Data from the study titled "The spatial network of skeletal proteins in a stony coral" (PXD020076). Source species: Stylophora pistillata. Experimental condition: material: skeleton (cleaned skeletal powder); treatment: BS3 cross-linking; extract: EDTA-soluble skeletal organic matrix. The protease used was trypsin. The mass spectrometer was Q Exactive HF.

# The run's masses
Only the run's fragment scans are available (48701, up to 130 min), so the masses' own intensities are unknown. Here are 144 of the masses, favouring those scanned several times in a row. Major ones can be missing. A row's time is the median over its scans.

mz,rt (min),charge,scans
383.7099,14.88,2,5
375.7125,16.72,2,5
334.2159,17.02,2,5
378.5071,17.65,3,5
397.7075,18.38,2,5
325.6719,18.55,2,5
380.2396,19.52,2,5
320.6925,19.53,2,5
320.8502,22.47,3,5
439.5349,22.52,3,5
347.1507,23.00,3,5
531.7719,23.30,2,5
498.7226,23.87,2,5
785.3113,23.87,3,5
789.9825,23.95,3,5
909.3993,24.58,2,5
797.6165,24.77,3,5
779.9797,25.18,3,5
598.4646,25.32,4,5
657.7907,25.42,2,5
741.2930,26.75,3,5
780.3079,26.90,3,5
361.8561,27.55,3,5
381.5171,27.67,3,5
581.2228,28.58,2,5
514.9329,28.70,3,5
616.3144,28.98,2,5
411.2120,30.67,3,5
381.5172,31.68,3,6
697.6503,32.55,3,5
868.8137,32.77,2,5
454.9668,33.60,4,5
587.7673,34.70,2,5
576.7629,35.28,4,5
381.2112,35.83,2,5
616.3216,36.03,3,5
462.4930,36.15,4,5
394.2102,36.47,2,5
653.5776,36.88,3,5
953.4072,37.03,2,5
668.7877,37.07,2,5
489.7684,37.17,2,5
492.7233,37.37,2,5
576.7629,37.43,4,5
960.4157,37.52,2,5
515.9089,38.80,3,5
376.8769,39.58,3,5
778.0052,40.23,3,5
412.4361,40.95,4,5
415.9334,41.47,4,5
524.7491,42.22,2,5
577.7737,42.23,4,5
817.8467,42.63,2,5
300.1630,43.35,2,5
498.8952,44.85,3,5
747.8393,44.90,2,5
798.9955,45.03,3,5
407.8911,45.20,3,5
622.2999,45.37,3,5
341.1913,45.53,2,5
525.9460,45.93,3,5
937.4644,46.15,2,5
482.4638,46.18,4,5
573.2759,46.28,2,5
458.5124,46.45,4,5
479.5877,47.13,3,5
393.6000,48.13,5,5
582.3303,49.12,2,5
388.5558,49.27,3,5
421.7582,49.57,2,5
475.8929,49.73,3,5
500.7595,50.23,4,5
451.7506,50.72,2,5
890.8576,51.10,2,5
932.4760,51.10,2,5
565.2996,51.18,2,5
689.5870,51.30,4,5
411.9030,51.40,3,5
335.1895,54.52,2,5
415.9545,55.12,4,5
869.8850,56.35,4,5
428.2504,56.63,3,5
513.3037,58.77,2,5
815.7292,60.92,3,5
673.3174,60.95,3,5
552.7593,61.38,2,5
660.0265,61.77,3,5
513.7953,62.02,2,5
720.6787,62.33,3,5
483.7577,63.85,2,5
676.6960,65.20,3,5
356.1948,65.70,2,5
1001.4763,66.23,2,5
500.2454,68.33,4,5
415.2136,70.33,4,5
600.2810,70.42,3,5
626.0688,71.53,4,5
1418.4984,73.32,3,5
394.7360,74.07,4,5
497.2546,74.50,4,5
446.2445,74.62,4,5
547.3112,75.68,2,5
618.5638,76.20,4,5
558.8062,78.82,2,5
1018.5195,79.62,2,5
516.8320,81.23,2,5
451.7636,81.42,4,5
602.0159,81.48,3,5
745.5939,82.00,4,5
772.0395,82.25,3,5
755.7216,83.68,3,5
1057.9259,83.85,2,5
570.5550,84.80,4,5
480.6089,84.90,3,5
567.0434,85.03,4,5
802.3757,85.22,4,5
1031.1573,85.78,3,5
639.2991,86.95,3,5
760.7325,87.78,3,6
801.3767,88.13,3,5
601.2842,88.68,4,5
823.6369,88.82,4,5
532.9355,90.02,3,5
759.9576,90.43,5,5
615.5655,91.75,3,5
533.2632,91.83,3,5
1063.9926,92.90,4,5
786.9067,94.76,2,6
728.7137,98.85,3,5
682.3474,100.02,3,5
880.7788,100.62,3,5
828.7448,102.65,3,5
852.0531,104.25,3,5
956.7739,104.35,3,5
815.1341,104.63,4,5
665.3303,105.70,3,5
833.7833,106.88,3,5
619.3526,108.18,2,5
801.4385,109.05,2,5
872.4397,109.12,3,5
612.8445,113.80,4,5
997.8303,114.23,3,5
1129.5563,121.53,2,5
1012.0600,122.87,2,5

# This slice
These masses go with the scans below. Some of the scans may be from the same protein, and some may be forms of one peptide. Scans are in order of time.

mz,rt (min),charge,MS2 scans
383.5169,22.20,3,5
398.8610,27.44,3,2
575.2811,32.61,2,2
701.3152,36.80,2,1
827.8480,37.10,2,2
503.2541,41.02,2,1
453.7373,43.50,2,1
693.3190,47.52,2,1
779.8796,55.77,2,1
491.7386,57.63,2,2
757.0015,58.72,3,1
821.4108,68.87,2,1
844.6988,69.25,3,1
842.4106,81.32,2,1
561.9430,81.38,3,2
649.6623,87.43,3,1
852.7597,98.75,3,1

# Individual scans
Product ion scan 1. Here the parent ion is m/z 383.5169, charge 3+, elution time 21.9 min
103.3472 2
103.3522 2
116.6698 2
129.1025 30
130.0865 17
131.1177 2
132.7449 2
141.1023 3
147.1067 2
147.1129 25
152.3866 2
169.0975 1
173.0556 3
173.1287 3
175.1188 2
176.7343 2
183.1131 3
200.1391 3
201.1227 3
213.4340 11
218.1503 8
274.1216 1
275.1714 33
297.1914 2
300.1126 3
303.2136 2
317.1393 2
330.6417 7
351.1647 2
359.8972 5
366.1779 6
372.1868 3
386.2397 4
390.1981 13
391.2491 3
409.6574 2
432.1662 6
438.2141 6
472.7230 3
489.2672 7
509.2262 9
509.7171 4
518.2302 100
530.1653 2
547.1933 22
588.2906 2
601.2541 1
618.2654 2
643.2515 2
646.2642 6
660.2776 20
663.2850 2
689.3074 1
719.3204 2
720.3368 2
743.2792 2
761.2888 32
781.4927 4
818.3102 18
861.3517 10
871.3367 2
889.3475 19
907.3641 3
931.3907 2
Peak labels:
  147.1129 y1 +K
  218.1503 y2 +A
  275.1714 y3 +G
  390.1981 y4 +D
  489.2672 y5 +V
  719.3204 y7 +DD
  438.2141 y8^2 +R
  518.2302 y9^2 +C(cam)
  274.1216 b2 +IC(cam)
  660.2776 b5 +RDD
  330.6417 b5^2
  931.3907 b8 +VDG
  129.1025 y1-H2O
  130.0865 y1-NH3
  200.1391 y2-H2O
  201.1227 y2-NH3
  372.1868 y4-H2O
  509.2262 y9-H2O^2
  509.7171 y9-NH3^2
  643.2515 b5-NH3
  173.0556 int. DG
  317.1393 int. C(cam)R
  432.1662 int. C(cam)RD
  547.1933 int. C(cam)RDD
Likeliest peptide: IC(cam)RDDVDGAK, probability 99%
From: UPF0577 protein KIAA1324-like (AWC38_SpisGene5271, A0A2B4SJ47)

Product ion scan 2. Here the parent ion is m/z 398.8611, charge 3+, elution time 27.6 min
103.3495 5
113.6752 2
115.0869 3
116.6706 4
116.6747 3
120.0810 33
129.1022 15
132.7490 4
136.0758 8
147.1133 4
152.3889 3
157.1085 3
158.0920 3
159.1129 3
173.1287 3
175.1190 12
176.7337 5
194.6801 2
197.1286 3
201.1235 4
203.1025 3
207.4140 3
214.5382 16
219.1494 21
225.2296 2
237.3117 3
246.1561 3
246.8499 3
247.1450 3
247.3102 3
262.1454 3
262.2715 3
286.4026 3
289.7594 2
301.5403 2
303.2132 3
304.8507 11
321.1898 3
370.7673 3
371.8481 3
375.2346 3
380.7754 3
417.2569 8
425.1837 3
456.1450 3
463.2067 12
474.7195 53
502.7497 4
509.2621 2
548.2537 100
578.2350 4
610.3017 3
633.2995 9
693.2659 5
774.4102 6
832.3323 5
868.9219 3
Peak labels:
  175.1190 y1 +R
  463.2067 y3 +QC(cam)
  578.2350 y4 +D
  693.2659 y5 +N(deam)
  425.1837 y6^2 +R
  474.7195 y7^2 +V
  548.2537 y8^2 +F
  247.1450 b2 +VF
  157.1085 y1-H2O
  158.0920 y1-NH3
  832.3323 y6-NH3
  219.1494 a2
  120.0810 immonium F
Likeliest peptide: VFVRN(deam)DQC(cam)R, probability 99%
From: UPF0577 protein KIAA1324-like (AWC38_SpisGene5271, A0A2B4SJ47)

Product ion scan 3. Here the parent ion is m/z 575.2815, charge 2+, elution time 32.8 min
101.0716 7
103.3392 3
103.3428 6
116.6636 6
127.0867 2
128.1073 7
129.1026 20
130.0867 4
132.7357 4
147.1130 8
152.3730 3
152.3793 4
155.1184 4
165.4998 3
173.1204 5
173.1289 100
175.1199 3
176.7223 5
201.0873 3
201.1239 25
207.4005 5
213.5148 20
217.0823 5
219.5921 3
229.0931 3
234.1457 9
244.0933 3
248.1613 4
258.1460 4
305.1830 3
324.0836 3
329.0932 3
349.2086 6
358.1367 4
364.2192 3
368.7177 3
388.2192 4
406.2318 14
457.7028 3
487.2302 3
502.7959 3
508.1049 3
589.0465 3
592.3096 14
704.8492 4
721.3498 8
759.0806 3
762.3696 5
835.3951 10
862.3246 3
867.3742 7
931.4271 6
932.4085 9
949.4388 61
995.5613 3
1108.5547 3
Peak labels:
  147.1130 y1 +K
  248.1613 y2 +T
  349.2086 y3 +T
  406.2318 y4 +G
  592.3096 y5 +W
  721.3498 y6 +E
  835.3951 y7 +N
  949.4388 y8 +N
  201.1239 b2 +TV
  129.1026 y1-H2O
  130.0867 y1-NH3
  388.2192 y4-H2O
  931.4271 y8-H2O
  932.4085 y8-NH3
  173.1289 a2
  229.0931 int. NN
  244.0933 int. NE
  358.1367 int. NNE
Likeliest peptide: TVNNEWGTTK, probability 99%
From: UPF0577 protein KIAA1324-like (AWC38_SpisGene5271, A0A2B4SJ47)

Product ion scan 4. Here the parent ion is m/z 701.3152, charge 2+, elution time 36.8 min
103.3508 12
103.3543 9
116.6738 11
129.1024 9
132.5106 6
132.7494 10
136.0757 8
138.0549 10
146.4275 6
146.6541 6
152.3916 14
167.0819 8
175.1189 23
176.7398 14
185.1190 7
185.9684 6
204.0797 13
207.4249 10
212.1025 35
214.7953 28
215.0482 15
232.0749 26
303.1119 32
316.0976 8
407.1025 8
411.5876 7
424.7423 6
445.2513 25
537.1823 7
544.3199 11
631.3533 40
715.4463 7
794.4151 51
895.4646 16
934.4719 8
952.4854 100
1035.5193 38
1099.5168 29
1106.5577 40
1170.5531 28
Peak labels:
  175.1189 y1 +R
  445.2513 y5
  544.3199 y6 +V
  631.3533 y7 +S
  794.4151 y8 +Y
  895.4646 y9 +T
  952.4854 y10 +G
  1099.5168 y11 +M(ox)
  1170.5531 y12 +A
  232.0749 b2 +AC(cam)
  303.1119 b3 +A
  934.4719 y10-H2O
  1035.5193 y11-CH4SO
  1106.5577 y12-CH4SO
  204.0797 a2
  136.0757 immonium Y
Likeliest peptide: AC(cam)AM(ox)GTYSVGGGVR, probability 99%
From: UPF0577 protein KIAA1324-like (AWC38_SpisGene5271, A0A2B4SJ47)

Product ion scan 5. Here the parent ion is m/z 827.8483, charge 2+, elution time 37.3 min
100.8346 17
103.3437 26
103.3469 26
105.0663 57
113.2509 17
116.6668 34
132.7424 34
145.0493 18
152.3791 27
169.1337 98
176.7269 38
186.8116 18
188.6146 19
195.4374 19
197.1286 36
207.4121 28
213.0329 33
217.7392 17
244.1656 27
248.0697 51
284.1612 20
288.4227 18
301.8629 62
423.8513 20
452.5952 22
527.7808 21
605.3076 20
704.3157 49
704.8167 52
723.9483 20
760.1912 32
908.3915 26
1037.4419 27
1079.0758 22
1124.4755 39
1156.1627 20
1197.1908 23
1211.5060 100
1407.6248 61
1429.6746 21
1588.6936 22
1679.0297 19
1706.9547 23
Peak labels:
  244.1656 y2 +PK
  908.3915 y8
  1037.4419 y9 +E
  1124.4755 y10 +S
  1211.5060 y11 +S
  1407.6248 y13 +PV
  704.3157 y13^2
  248.0697 b2 +SC(cam)
  284.1612 int. PVS
  704.8167 y13^2+i
Likeliest peptide: SC(cam)PVSSESGC(cam)ISC(cam)PK, probability 90%
From: UPF0577 protein KIAA1324-like (AWC38_SpisGene5271, A0A2B4SJ47)

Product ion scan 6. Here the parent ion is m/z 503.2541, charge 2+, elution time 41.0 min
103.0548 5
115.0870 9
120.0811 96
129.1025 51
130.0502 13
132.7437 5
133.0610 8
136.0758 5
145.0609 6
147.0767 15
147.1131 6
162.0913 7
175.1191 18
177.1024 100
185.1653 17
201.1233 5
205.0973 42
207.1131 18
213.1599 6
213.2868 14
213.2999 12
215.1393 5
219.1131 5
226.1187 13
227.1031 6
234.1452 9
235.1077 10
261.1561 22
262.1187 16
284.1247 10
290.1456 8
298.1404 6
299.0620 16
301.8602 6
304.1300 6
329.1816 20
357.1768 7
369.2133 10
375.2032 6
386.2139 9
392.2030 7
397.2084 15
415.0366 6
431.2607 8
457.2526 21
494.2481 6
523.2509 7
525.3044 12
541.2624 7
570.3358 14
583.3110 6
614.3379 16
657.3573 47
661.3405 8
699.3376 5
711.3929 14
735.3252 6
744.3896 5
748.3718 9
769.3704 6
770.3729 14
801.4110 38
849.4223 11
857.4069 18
Peak labels:
  133.0610 y1 +N
  261.1561 y2 +K
  431.2607 y4 +GL
  657.3573 y6 +PE
  329.1816 y6^2
  744.3896 y7 +S
  801.4110 y8 +G
  205.0973 b2 +GF
  262.1187 b3 +G
  392.2030 y8-H2O^2
  177.1024 a2
  494.2481 p-H2O^2
  145.0609 int. GS
  227.1031 int. PE
  284.1247 int. PEG
  397.2084 int. PEGL
  525.3044 int. PEGLK
  120.0811 immonium F
Likeliest peptide: GFGSPEGLKN, probability 99%
From: UPF0577 protein KIAA1324-like (AWC38_SpisGene5271, A0A2B4SJ47)

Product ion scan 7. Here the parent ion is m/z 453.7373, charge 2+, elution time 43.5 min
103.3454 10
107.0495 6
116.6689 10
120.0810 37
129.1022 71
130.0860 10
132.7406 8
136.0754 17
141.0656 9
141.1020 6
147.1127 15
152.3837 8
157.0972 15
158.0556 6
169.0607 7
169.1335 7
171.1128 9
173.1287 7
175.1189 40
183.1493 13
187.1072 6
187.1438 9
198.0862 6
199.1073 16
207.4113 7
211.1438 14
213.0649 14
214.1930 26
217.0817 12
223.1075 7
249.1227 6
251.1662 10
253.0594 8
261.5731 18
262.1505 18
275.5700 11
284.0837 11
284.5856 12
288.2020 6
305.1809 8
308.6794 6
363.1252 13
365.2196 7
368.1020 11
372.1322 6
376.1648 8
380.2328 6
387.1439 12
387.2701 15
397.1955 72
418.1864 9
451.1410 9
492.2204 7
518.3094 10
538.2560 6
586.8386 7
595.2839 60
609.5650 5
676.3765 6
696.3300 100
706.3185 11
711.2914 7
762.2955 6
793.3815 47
Peak labels:
  175.1189 y1 +R
  262.1505 y2 +S
  538.2560 y4 +FE
  595.2839 y5 +G
  696.3300 y6 +T
  793.3815 y7 +P
  397.1955 y7^2
  211.1438 b2 +LP
  183.1493 a2
  171.1128 int. PT-CO
  199.1073 int. PT
  217.0817 int. ES
  120.0810 immonium F
Likeliest peptide: LPTGFESR, probability 90%
From: UPF0577 protein KIAA1324-like (AWC38_SpisGene5271, A0A2B4SJ47)

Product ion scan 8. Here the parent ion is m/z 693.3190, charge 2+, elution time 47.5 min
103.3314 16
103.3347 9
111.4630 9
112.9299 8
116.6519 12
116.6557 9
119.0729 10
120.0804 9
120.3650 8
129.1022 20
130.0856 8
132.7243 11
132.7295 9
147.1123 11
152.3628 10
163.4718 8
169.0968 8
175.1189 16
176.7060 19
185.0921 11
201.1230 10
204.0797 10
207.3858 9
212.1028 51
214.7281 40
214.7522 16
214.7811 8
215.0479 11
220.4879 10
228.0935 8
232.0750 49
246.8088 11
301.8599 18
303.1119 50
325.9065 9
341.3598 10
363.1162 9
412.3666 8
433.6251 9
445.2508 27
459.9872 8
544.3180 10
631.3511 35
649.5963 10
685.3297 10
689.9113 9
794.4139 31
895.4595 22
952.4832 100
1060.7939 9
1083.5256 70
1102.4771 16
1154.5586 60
Compared with scan 4, the neutral mass is about 15.99 Da lighter. The peaks in common include scan 4's b3, y1, y5, y6, y7, y8, y9 and y10. Moved by the same mass: scan 4's y11 to 1083.5256, y12 to 1154.5586.
Peak labels:
  175.1189 y1 +R
  445.2508 y5
  544.3180 y6 +V
  631.3511 y7 +S
  794.4139 y8 +Y
  895.4595 y9 +T
  952.4832 y10 +G
  1083.5256 y11 +M
  1154.5586 y12 +A
  232.0750 b2 +AC(cam)
  303.1119 b3 +A
  204.0797 a2
  363.1162 int. C(cam)AM
Likeliest peptide: AC(cam)AMGTYSVGGGVR, probability 99%
From: UPF0577 protein KIAA1324-like (AWC38_SpisGene5271, A0A2B4SJ47)

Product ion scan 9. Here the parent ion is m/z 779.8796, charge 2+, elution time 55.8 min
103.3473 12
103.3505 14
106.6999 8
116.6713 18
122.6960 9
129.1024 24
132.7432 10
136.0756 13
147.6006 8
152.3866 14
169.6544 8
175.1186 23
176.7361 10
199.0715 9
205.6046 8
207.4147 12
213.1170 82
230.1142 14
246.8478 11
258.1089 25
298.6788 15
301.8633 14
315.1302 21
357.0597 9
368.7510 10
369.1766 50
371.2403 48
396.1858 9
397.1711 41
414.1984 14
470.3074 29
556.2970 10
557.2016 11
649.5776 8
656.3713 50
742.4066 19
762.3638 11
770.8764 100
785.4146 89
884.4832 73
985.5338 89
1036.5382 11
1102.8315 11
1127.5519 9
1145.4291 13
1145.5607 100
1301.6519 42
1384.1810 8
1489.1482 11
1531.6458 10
Peak labels: nothing assigned
Likeliest peptide: no peptide assigned

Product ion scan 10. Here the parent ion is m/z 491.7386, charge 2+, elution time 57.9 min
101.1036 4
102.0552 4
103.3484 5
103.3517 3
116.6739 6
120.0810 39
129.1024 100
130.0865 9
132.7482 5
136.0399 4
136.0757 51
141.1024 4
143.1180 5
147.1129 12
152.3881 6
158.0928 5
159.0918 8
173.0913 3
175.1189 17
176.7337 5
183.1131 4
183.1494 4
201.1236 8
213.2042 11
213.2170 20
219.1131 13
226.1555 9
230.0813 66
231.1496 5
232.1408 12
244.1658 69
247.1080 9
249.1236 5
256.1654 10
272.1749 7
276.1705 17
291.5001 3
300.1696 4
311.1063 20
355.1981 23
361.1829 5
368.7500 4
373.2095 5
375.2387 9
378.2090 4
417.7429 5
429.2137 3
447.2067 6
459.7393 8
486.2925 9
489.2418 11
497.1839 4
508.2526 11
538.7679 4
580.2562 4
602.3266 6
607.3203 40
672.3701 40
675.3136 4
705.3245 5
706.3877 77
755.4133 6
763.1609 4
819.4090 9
Peak labels:
  147.1129 y1 +K
  244.1658 y2 +P
  373.2095 y3 +E
  486.2925 y4 +I
  672.3701 y5 +W
  819.4090 y6 +M(ox)
  311.1063 b2 +YM(ox)
  497.1839 b3 +W
  129.1024 y1-H2O
  130.0865 y1-NH3
  226.1555 y2-H2O
  355.1981 y3-H2O
  755.4133 y6-CH4SO
  247.1080 b2-CH4SO
  675.3136 b5-CH4SO
  459.7393 p-CH4SO^2
  429.2137 int. WIE
  447.2067 int. M(ox)WI
  102.0552 immonium E
  136.0757 immonium Y
  159.0918 immonium W
Likeliest peptide: YM(ox)WIEPK, probability 99%
From: UPF0577 protein KIAA1324-like (AWC38_SpisGene5271, A0A2B4SJ47)

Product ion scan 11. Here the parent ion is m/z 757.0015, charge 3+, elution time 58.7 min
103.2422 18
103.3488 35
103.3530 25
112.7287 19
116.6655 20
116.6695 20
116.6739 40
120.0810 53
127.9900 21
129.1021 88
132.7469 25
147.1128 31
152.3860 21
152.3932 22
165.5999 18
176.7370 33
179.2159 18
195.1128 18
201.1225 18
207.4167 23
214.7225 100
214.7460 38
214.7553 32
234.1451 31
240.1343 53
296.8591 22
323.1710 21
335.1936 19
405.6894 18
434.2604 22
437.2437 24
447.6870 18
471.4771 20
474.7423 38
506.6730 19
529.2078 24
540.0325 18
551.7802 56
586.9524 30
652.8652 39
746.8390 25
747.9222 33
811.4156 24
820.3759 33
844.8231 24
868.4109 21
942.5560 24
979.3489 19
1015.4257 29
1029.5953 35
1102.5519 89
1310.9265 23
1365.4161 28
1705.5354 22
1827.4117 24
Peak labels:
  147.1128 y1 +K
  234.1451 y2 +S
  335.1936 y3 +T
  434.2604 y4 +V
  811.4156 y7 +YVD
  474.7423 y8^2 +H
  1102.5519 y10 +PG
  551.7802 y10^2
  746.8390 y13^2 +TC(cam)E
  820.3759 y14^2 +F
  1015.4257 y17^2 +EC(cam)T
  240.1343 b2 +(pyro)-QK
  529.2078 b4 +EC(cam)
  129.1021 y1-H2O
  120.0810 immonium F
Likeliest peptide: (pyro)-QKEC(cam)TFTC(cam)EPGHYVDVTSK, probability 99%
From: UPF0577 protein KIAA1324-like (AWC38_SpisGene5271, A0A2B4SJ47)

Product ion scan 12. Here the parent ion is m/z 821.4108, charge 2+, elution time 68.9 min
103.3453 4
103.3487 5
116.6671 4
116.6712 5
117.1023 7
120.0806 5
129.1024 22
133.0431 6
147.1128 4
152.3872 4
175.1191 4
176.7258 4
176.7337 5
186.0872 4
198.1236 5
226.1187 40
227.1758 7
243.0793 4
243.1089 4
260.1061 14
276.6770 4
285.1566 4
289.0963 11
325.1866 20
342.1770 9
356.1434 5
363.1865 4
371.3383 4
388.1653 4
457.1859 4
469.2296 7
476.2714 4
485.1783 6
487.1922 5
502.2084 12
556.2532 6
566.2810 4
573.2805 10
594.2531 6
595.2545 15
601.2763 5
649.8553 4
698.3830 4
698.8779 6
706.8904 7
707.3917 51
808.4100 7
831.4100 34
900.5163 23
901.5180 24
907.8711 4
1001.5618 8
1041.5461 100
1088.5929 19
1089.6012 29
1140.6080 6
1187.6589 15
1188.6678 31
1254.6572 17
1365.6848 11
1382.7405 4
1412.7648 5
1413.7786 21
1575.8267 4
Peak labels:
  147.1128 y1 +K
  363.1865 y3 +ES
  476.2714 y4 +I
  831.4100 y7 +PEE
  1041.5461 y9 +PL
  1140.6080 y10 +V
  1254.6572 y12 +GG
  260.1061 b2 +VC(cam)
  388.1653 b3 +Q
  502.2084 b5 +GG
  601.2763 b6 +V
  129.1024 y1-H2O
  1365.6848 y13-NH3
  485.1783 b5-NH3
  573.2805 a6
  243.1089 int. QGG
  342.1770 int. QGGV
  356.1434 int. PEE
  469.2296 int. LPEE
  566.2810 int. PLPEE
  133.0431 immonium C(cam)
Likeliest peptide: VC(cam)QGGVPLPEEIESK, probability 99%
From: UPF0577 protein KIAA1324-like (AWC38_SpisGene5271, A0A2B4SJ47)
Likely interfering peptide: KVPQVSTPTLVEVSR (2+, m/z 820.47): y1 175.1191, y8 900.5163, y9 1001.5618, y10 1088.5929, y11 1187.6589

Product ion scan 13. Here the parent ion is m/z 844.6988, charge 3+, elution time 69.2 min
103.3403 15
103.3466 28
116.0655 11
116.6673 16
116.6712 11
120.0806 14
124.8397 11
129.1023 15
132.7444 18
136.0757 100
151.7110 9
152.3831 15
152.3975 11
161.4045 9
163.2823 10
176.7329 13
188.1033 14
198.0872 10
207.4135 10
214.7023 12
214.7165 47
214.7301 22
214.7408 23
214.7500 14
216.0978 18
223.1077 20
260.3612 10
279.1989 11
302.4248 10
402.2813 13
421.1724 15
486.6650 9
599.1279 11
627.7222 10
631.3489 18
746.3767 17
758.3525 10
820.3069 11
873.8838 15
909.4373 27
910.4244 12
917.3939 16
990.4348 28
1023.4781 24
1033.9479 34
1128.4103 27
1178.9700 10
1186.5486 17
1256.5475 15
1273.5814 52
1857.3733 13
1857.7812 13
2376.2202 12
Peak labels:
  402.2813 y3 +RVK
  631.3489 y5 +ND
  746.3767 y6 +D
  909.4373 y7 +Y
  1023.4781 y8 +N
  1186.5486 y9 +Y
  1273.5814 y10 +S
  758.3525 y12^2 +EL
  990.4348 y16^2
  1033.9479 y17^2 +S
  216.0978 b2 +QS
  129.1023 y1-H2O
  1256.5475 y10-NH3
  198.0872 b2-H2O
  1128.4103 b10-H2O
  188.1033 a2
  120.0806 immonium F
  136.0757 immonium Y
Likeliest peptide: QSSYSFSDDELSYNYDNDRVK, probability 99%
From: UPF0577 protein KIAA1324-like (AWC38_SpisGene5271, A0A2B4SJ47)

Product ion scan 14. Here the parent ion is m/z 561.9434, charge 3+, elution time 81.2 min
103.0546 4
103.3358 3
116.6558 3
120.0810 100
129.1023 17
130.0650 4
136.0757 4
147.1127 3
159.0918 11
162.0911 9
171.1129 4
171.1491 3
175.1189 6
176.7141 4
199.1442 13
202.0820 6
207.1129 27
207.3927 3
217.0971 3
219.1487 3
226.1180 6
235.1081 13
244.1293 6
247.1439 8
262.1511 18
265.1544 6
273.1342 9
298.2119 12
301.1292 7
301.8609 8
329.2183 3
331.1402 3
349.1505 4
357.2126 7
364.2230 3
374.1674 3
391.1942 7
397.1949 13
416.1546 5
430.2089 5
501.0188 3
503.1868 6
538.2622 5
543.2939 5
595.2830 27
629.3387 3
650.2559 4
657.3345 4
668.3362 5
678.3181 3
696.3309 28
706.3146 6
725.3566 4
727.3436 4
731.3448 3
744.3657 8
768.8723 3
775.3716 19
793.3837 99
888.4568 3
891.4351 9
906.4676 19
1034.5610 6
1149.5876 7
Relative to scan 7, the neutral mass is about 777.35 Da heavier. The peaks in common include scan 7's y1, y2, y4, y5, y6, y7 and y7^2.
Peak labels:
  175.1189 y1 +R
  262.1511 y2 +S
  391.1942 y3 +E
  538.2622 y4 +F
  595.2830 y5 +G
  696.3309 y6 +T
  793.3837 y7 +P
  397.1949 y7^2
  906.4676 y8 +L
  1034.5610 y9 +K
  1149.5876 y10 +N(deam)
  668.3362 y11^2 +W
  725.3566 y12^2 +N
  768.8723 y13^2 +S
  235.1081 b2 +FS
  349.1505 b3 +N
  650.2559 b5 +WN(deam)
  891.4351 b7 +KL
  374.1674 y3-NH3
  678.3181 y6-H2O
  775.3716 y7-H2O
  888.4568 y8-H2O
  217.0971 b2-H2O
  331.1402 b3-H2O
  207.1129 a2
  202.0820 int. SN
  244.1293 int. N(deam)K
  273.1342 int. NW-CO
  301.1292 int. NW
  357.2126 int. N(deam)KL
  416.1546 int. NWN(deam)
  430.2089 int. WN(deam)K
  503.1868 int. SNWN(deam)
  543.2939 int. WN(deam)KL
  120.0810 immonium F
  159.0918 immonium W
Likeliest peptide: FSNWN(deam)KLPTGFESR, probability 99%
From: UPF0577 protein KIAA1324-like (AWC38_SpisGene5271, A0A2B4SJ47)

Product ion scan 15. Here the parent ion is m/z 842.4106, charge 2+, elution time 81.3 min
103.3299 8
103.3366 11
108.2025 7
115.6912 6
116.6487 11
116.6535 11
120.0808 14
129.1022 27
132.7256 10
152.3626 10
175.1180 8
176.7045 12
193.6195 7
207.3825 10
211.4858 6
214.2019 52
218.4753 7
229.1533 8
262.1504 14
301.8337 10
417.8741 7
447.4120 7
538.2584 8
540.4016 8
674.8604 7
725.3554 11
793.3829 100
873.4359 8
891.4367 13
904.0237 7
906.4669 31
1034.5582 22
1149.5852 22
The same neutral mass as scan 14, at another charge and at about the same time. Recurring here: that scan's y1, y2, y4, y7, y8, y9, y10 and y12^2.
Peak labels:
  175.1180 y1 +R
  262.1504 y2 +S
  538.2584 y4 +FE
  793.3829 y7 +PTG
  906.4669 y8 +L
  1034.5582 y9 +K
  1149.5852 y10 +N(deam)
  725.3554 y12^2 +NW
  891.4367 b7
  120.0808 immonium F
Likeliest peptide: FSNWN(deam)KLPTGFESR, probability 98%
From: UPF0577 protein KIAA1324-like (AWC38_SpisGene5271, A0A2B4SJ47)

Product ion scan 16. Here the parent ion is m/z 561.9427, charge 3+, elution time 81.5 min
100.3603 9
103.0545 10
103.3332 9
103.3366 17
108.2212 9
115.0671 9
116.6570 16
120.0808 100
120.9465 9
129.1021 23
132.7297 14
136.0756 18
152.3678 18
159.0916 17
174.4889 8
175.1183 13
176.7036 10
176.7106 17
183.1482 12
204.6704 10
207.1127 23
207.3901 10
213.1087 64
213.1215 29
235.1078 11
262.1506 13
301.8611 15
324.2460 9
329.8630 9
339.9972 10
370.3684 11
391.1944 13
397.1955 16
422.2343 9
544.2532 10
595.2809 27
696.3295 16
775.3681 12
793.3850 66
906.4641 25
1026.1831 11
Peak labels:
  175.1183 y1 +R
  262.1506 y2 +S
  391.1944 y3 +E
  595.2809 y5 +GF
  696.3295 y6 +T
  793.3850 y7 +P
  397.1955 y7^2
  906.4641 y8 +L
  235.1078 b2 +FS
  775.3681 y7-H2O
  207.1127 a2
  544.2532 int. NWN(deam)K
  120.0808 immonium F
  159.0916 immonium W
Likeliest peptide: FSNWN(deam)KLPTGFESR, probability 45%; alternatively FSN(deam)WNKLPTGFESR, probability 45%
From: UPF0577 protein KIAA1324-like (AWC38_SpisGene5271, A0A2B4SJ47)

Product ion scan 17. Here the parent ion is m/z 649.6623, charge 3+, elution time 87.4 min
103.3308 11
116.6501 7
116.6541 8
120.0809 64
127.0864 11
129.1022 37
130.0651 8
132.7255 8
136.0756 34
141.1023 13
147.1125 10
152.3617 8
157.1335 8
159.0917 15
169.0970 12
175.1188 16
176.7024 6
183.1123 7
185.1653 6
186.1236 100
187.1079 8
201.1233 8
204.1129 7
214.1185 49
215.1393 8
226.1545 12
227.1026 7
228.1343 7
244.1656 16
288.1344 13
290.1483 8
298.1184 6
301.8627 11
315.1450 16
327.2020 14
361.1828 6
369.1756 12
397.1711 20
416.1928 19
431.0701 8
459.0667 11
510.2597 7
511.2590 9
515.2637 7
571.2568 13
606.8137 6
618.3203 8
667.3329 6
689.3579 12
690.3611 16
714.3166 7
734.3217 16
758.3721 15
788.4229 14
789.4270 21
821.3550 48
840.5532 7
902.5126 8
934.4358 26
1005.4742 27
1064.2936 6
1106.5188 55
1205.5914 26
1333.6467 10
Peak labels:
  175.1188 y1 +R
  290.1483 y2 +D
  571.2568 y5 +GSH
  734.3217 y6 +Y
  821.3550 y7 +S
  934.4358 y8 +I
  1005.4742 y9 +A
  1106.5188 y10 +T
  1205.5914 y11 +V
  1333.6467 y12 +Q
  667.3329 y12^2
  214.1185 b2 +NV
  327.2020 b3 +I
  186.1236 a2
  183.1123 int. VT-H2O
  201.1233 int. VT
  215.1393 int. IT
  228.1343 int. QV
  288.1344 int. TW
  315.1450 int. WQ
  416.1928 int. TWQ
  515.2637 int. TWQV
  136.0756 immonium Y
  159.0917 immonium W
Likeliest peptide: NVITWQVTAISYGSHDR, probability 99%
From: UPF0577 protein KIAA1324-like (AWC38_SpisGene5271, A0A2B4SJ47)

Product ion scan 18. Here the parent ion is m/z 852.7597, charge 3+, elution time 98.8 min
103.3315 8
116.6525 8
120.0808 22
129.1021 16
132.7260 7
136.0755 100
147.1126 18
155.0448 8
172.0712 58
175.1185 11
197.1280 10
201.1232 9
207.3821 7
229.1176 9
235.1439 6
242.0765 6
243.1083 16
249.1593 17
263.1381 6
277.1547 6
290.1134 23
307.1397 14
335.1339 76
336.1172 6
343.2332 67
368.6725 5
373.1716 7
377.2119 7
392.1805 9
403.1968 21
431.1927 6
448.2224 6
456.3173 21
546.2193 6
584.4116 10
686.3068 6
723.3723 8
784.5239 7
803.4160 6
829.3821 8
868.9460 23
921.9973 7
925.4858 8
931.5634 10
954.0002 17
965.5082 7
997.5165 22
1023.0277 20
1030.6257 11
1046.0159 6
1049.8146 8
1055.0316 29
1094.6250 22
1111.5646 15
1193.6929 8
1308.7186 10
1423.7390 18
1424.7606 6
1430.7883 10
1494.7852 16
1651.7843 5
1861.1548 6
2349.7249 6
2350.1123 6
Peak labels:
  147.1126 y1 +K
  343.2332 y3 +PV
  456.3173 y4 +L
  584.4116 y5 +K
  784.5239 y7 +SL
  931.5634 y8 +M(ox)
  1094.6250 y9 +Y
  1193.6929 y10 +V
  1308.7186 y11 +D
  1423.7390 y12 +D
  1494.7852 y13 +A
  868.9460 y15^2 +NQ
  925.4858 y16^2 +I
  954.0002 y17^2 +G
  997.5165 y18^2 +S
  1055.0316 y19^2 +D
  1111.5646 y20^2 +L
  172.0712 b2 +GN
  335.1339 b3 +Y
  448.2224 b4 +L
  129.1021 y1-H2O
  1030.6257 y9-CH4SO
  1430.7883 y13-CH4SO
  803.4160 y14-NH3^2
  921.9973 y17-CH4SO^2
  1023.0277 y19-CH4SO^2
  1046.0159 y19-H2O^2
  155.0448 b2-NH3
  431.1927 b4-NH3
  546.2193 b5-NH3
  307.1397 a3
  197.1280 int. PV
  201.1232 int. SL
  229.1176 int. LD
  235.1439 int. VY-CO
  243.1083 int. NQ
  249.1593 int. YL-CO
  263.1381 int. VY
  277.1547 int. YL
  373.1716 int. LDSG
  392.1805 int. YLD
  136.0755 immonium Y
Likeliest peptide: GNYLDSGINQADDVYM(ox)SLKLPVK, probability 99%
From: UPF0577 protein KIAA1324-like (AWC38_SpisGene5271, A0A2B4SJ47)

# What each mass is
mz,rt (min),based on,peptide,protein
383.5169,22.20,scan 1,IC(cam)RDDVDGAK,UPF0577 protein KIAA1324-like (A0A2B4SJ47)
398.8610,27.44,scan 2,VFVRN(deam)DQC(cam)R,UPF0577 protein KIAA1324-like (A0A2B4SJ47)
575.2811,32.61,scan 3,TVNNEWGTTK,UPF0577 protein KIAA1324-like (A0A2B4SJ47)
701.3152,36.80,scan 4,AC(cam)AM(ox)GTYSVGGGVR,UPF0577 protein KIAA1324-like (A0A2B4SJ47)
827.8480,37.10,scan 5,SC(cam)PVSSESGC(cam)ISC(cam)PK,UPF0577 protein KIAA1324-like (A0A2B4SJ47)
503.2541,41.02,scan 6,GFGSPEGLKN,UPF0577 protein KIAA1324-like (A0A2B4SJ47)
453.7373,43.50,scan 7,LPTGFESR,UPF0577 protein KIAA1324-like (A0A2B4SJ47)
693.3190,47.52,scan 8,AC(cam)AMGTYSVGGGVR,UPF0577 protein KIAA1324-like (A0A2B4SJ47)
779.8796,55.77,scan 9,unknown,-
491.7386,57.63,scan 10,YM(ox)WIEPK,UPF0577 protein KIAA1324-like (A0A2B4SJ47)
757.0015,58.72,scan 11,(pyro)-QKEC(cam)TFTC(cam)EPGHYVDVTSK,UPF0577 protein KIAA1324-like (A0A2B4SJ47)
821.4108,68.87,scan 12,VC(cam)QGGVPLPEEIESK,UPF0577 protein KIAA1324-like (A0A2B4SJ47)
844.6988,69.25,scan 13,QSSYSFSDDELSYNYDNDRVK,UPF0577 protein KIAA1324-like (A0A2B4SJ47)
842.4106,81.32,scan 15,FSNWN(deam)KLPTGFESR,UPF0577 protein KIAA1324-like (A0A2B4SJ47)
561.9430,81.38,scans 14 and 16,FSNWN(deam)KLPTGFESR,UPF0577 protein KIAA1324-like (A0A2B4SJ47)
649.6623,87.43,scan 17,NVITWQVTAISYGSHDR,UPF0577 protein KIAA1324-like (A0A2B4SJ47)
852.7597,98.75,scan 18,GNYLDSGINQADDVYM(ox)SLKLPVK,UPF0577 protein KIAA1324-like (A0A2B4SJ47)

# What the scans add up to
- Scans 1, 2, 3, 4, 5, 6, 7, 8, 10, 11, 12, 13, 14, 15, 16, 17 and 18: 14 peptides of UPF0577 protein KIAA1324-like (AWC38_SpisGene5271, A0A2B4SJ47). These scans cover residues 61-79, 85-112, 187-195, 209-218, 226-242, 340-356, 447-479, 547-567, 586-600 and 829-843 of its 979 residues.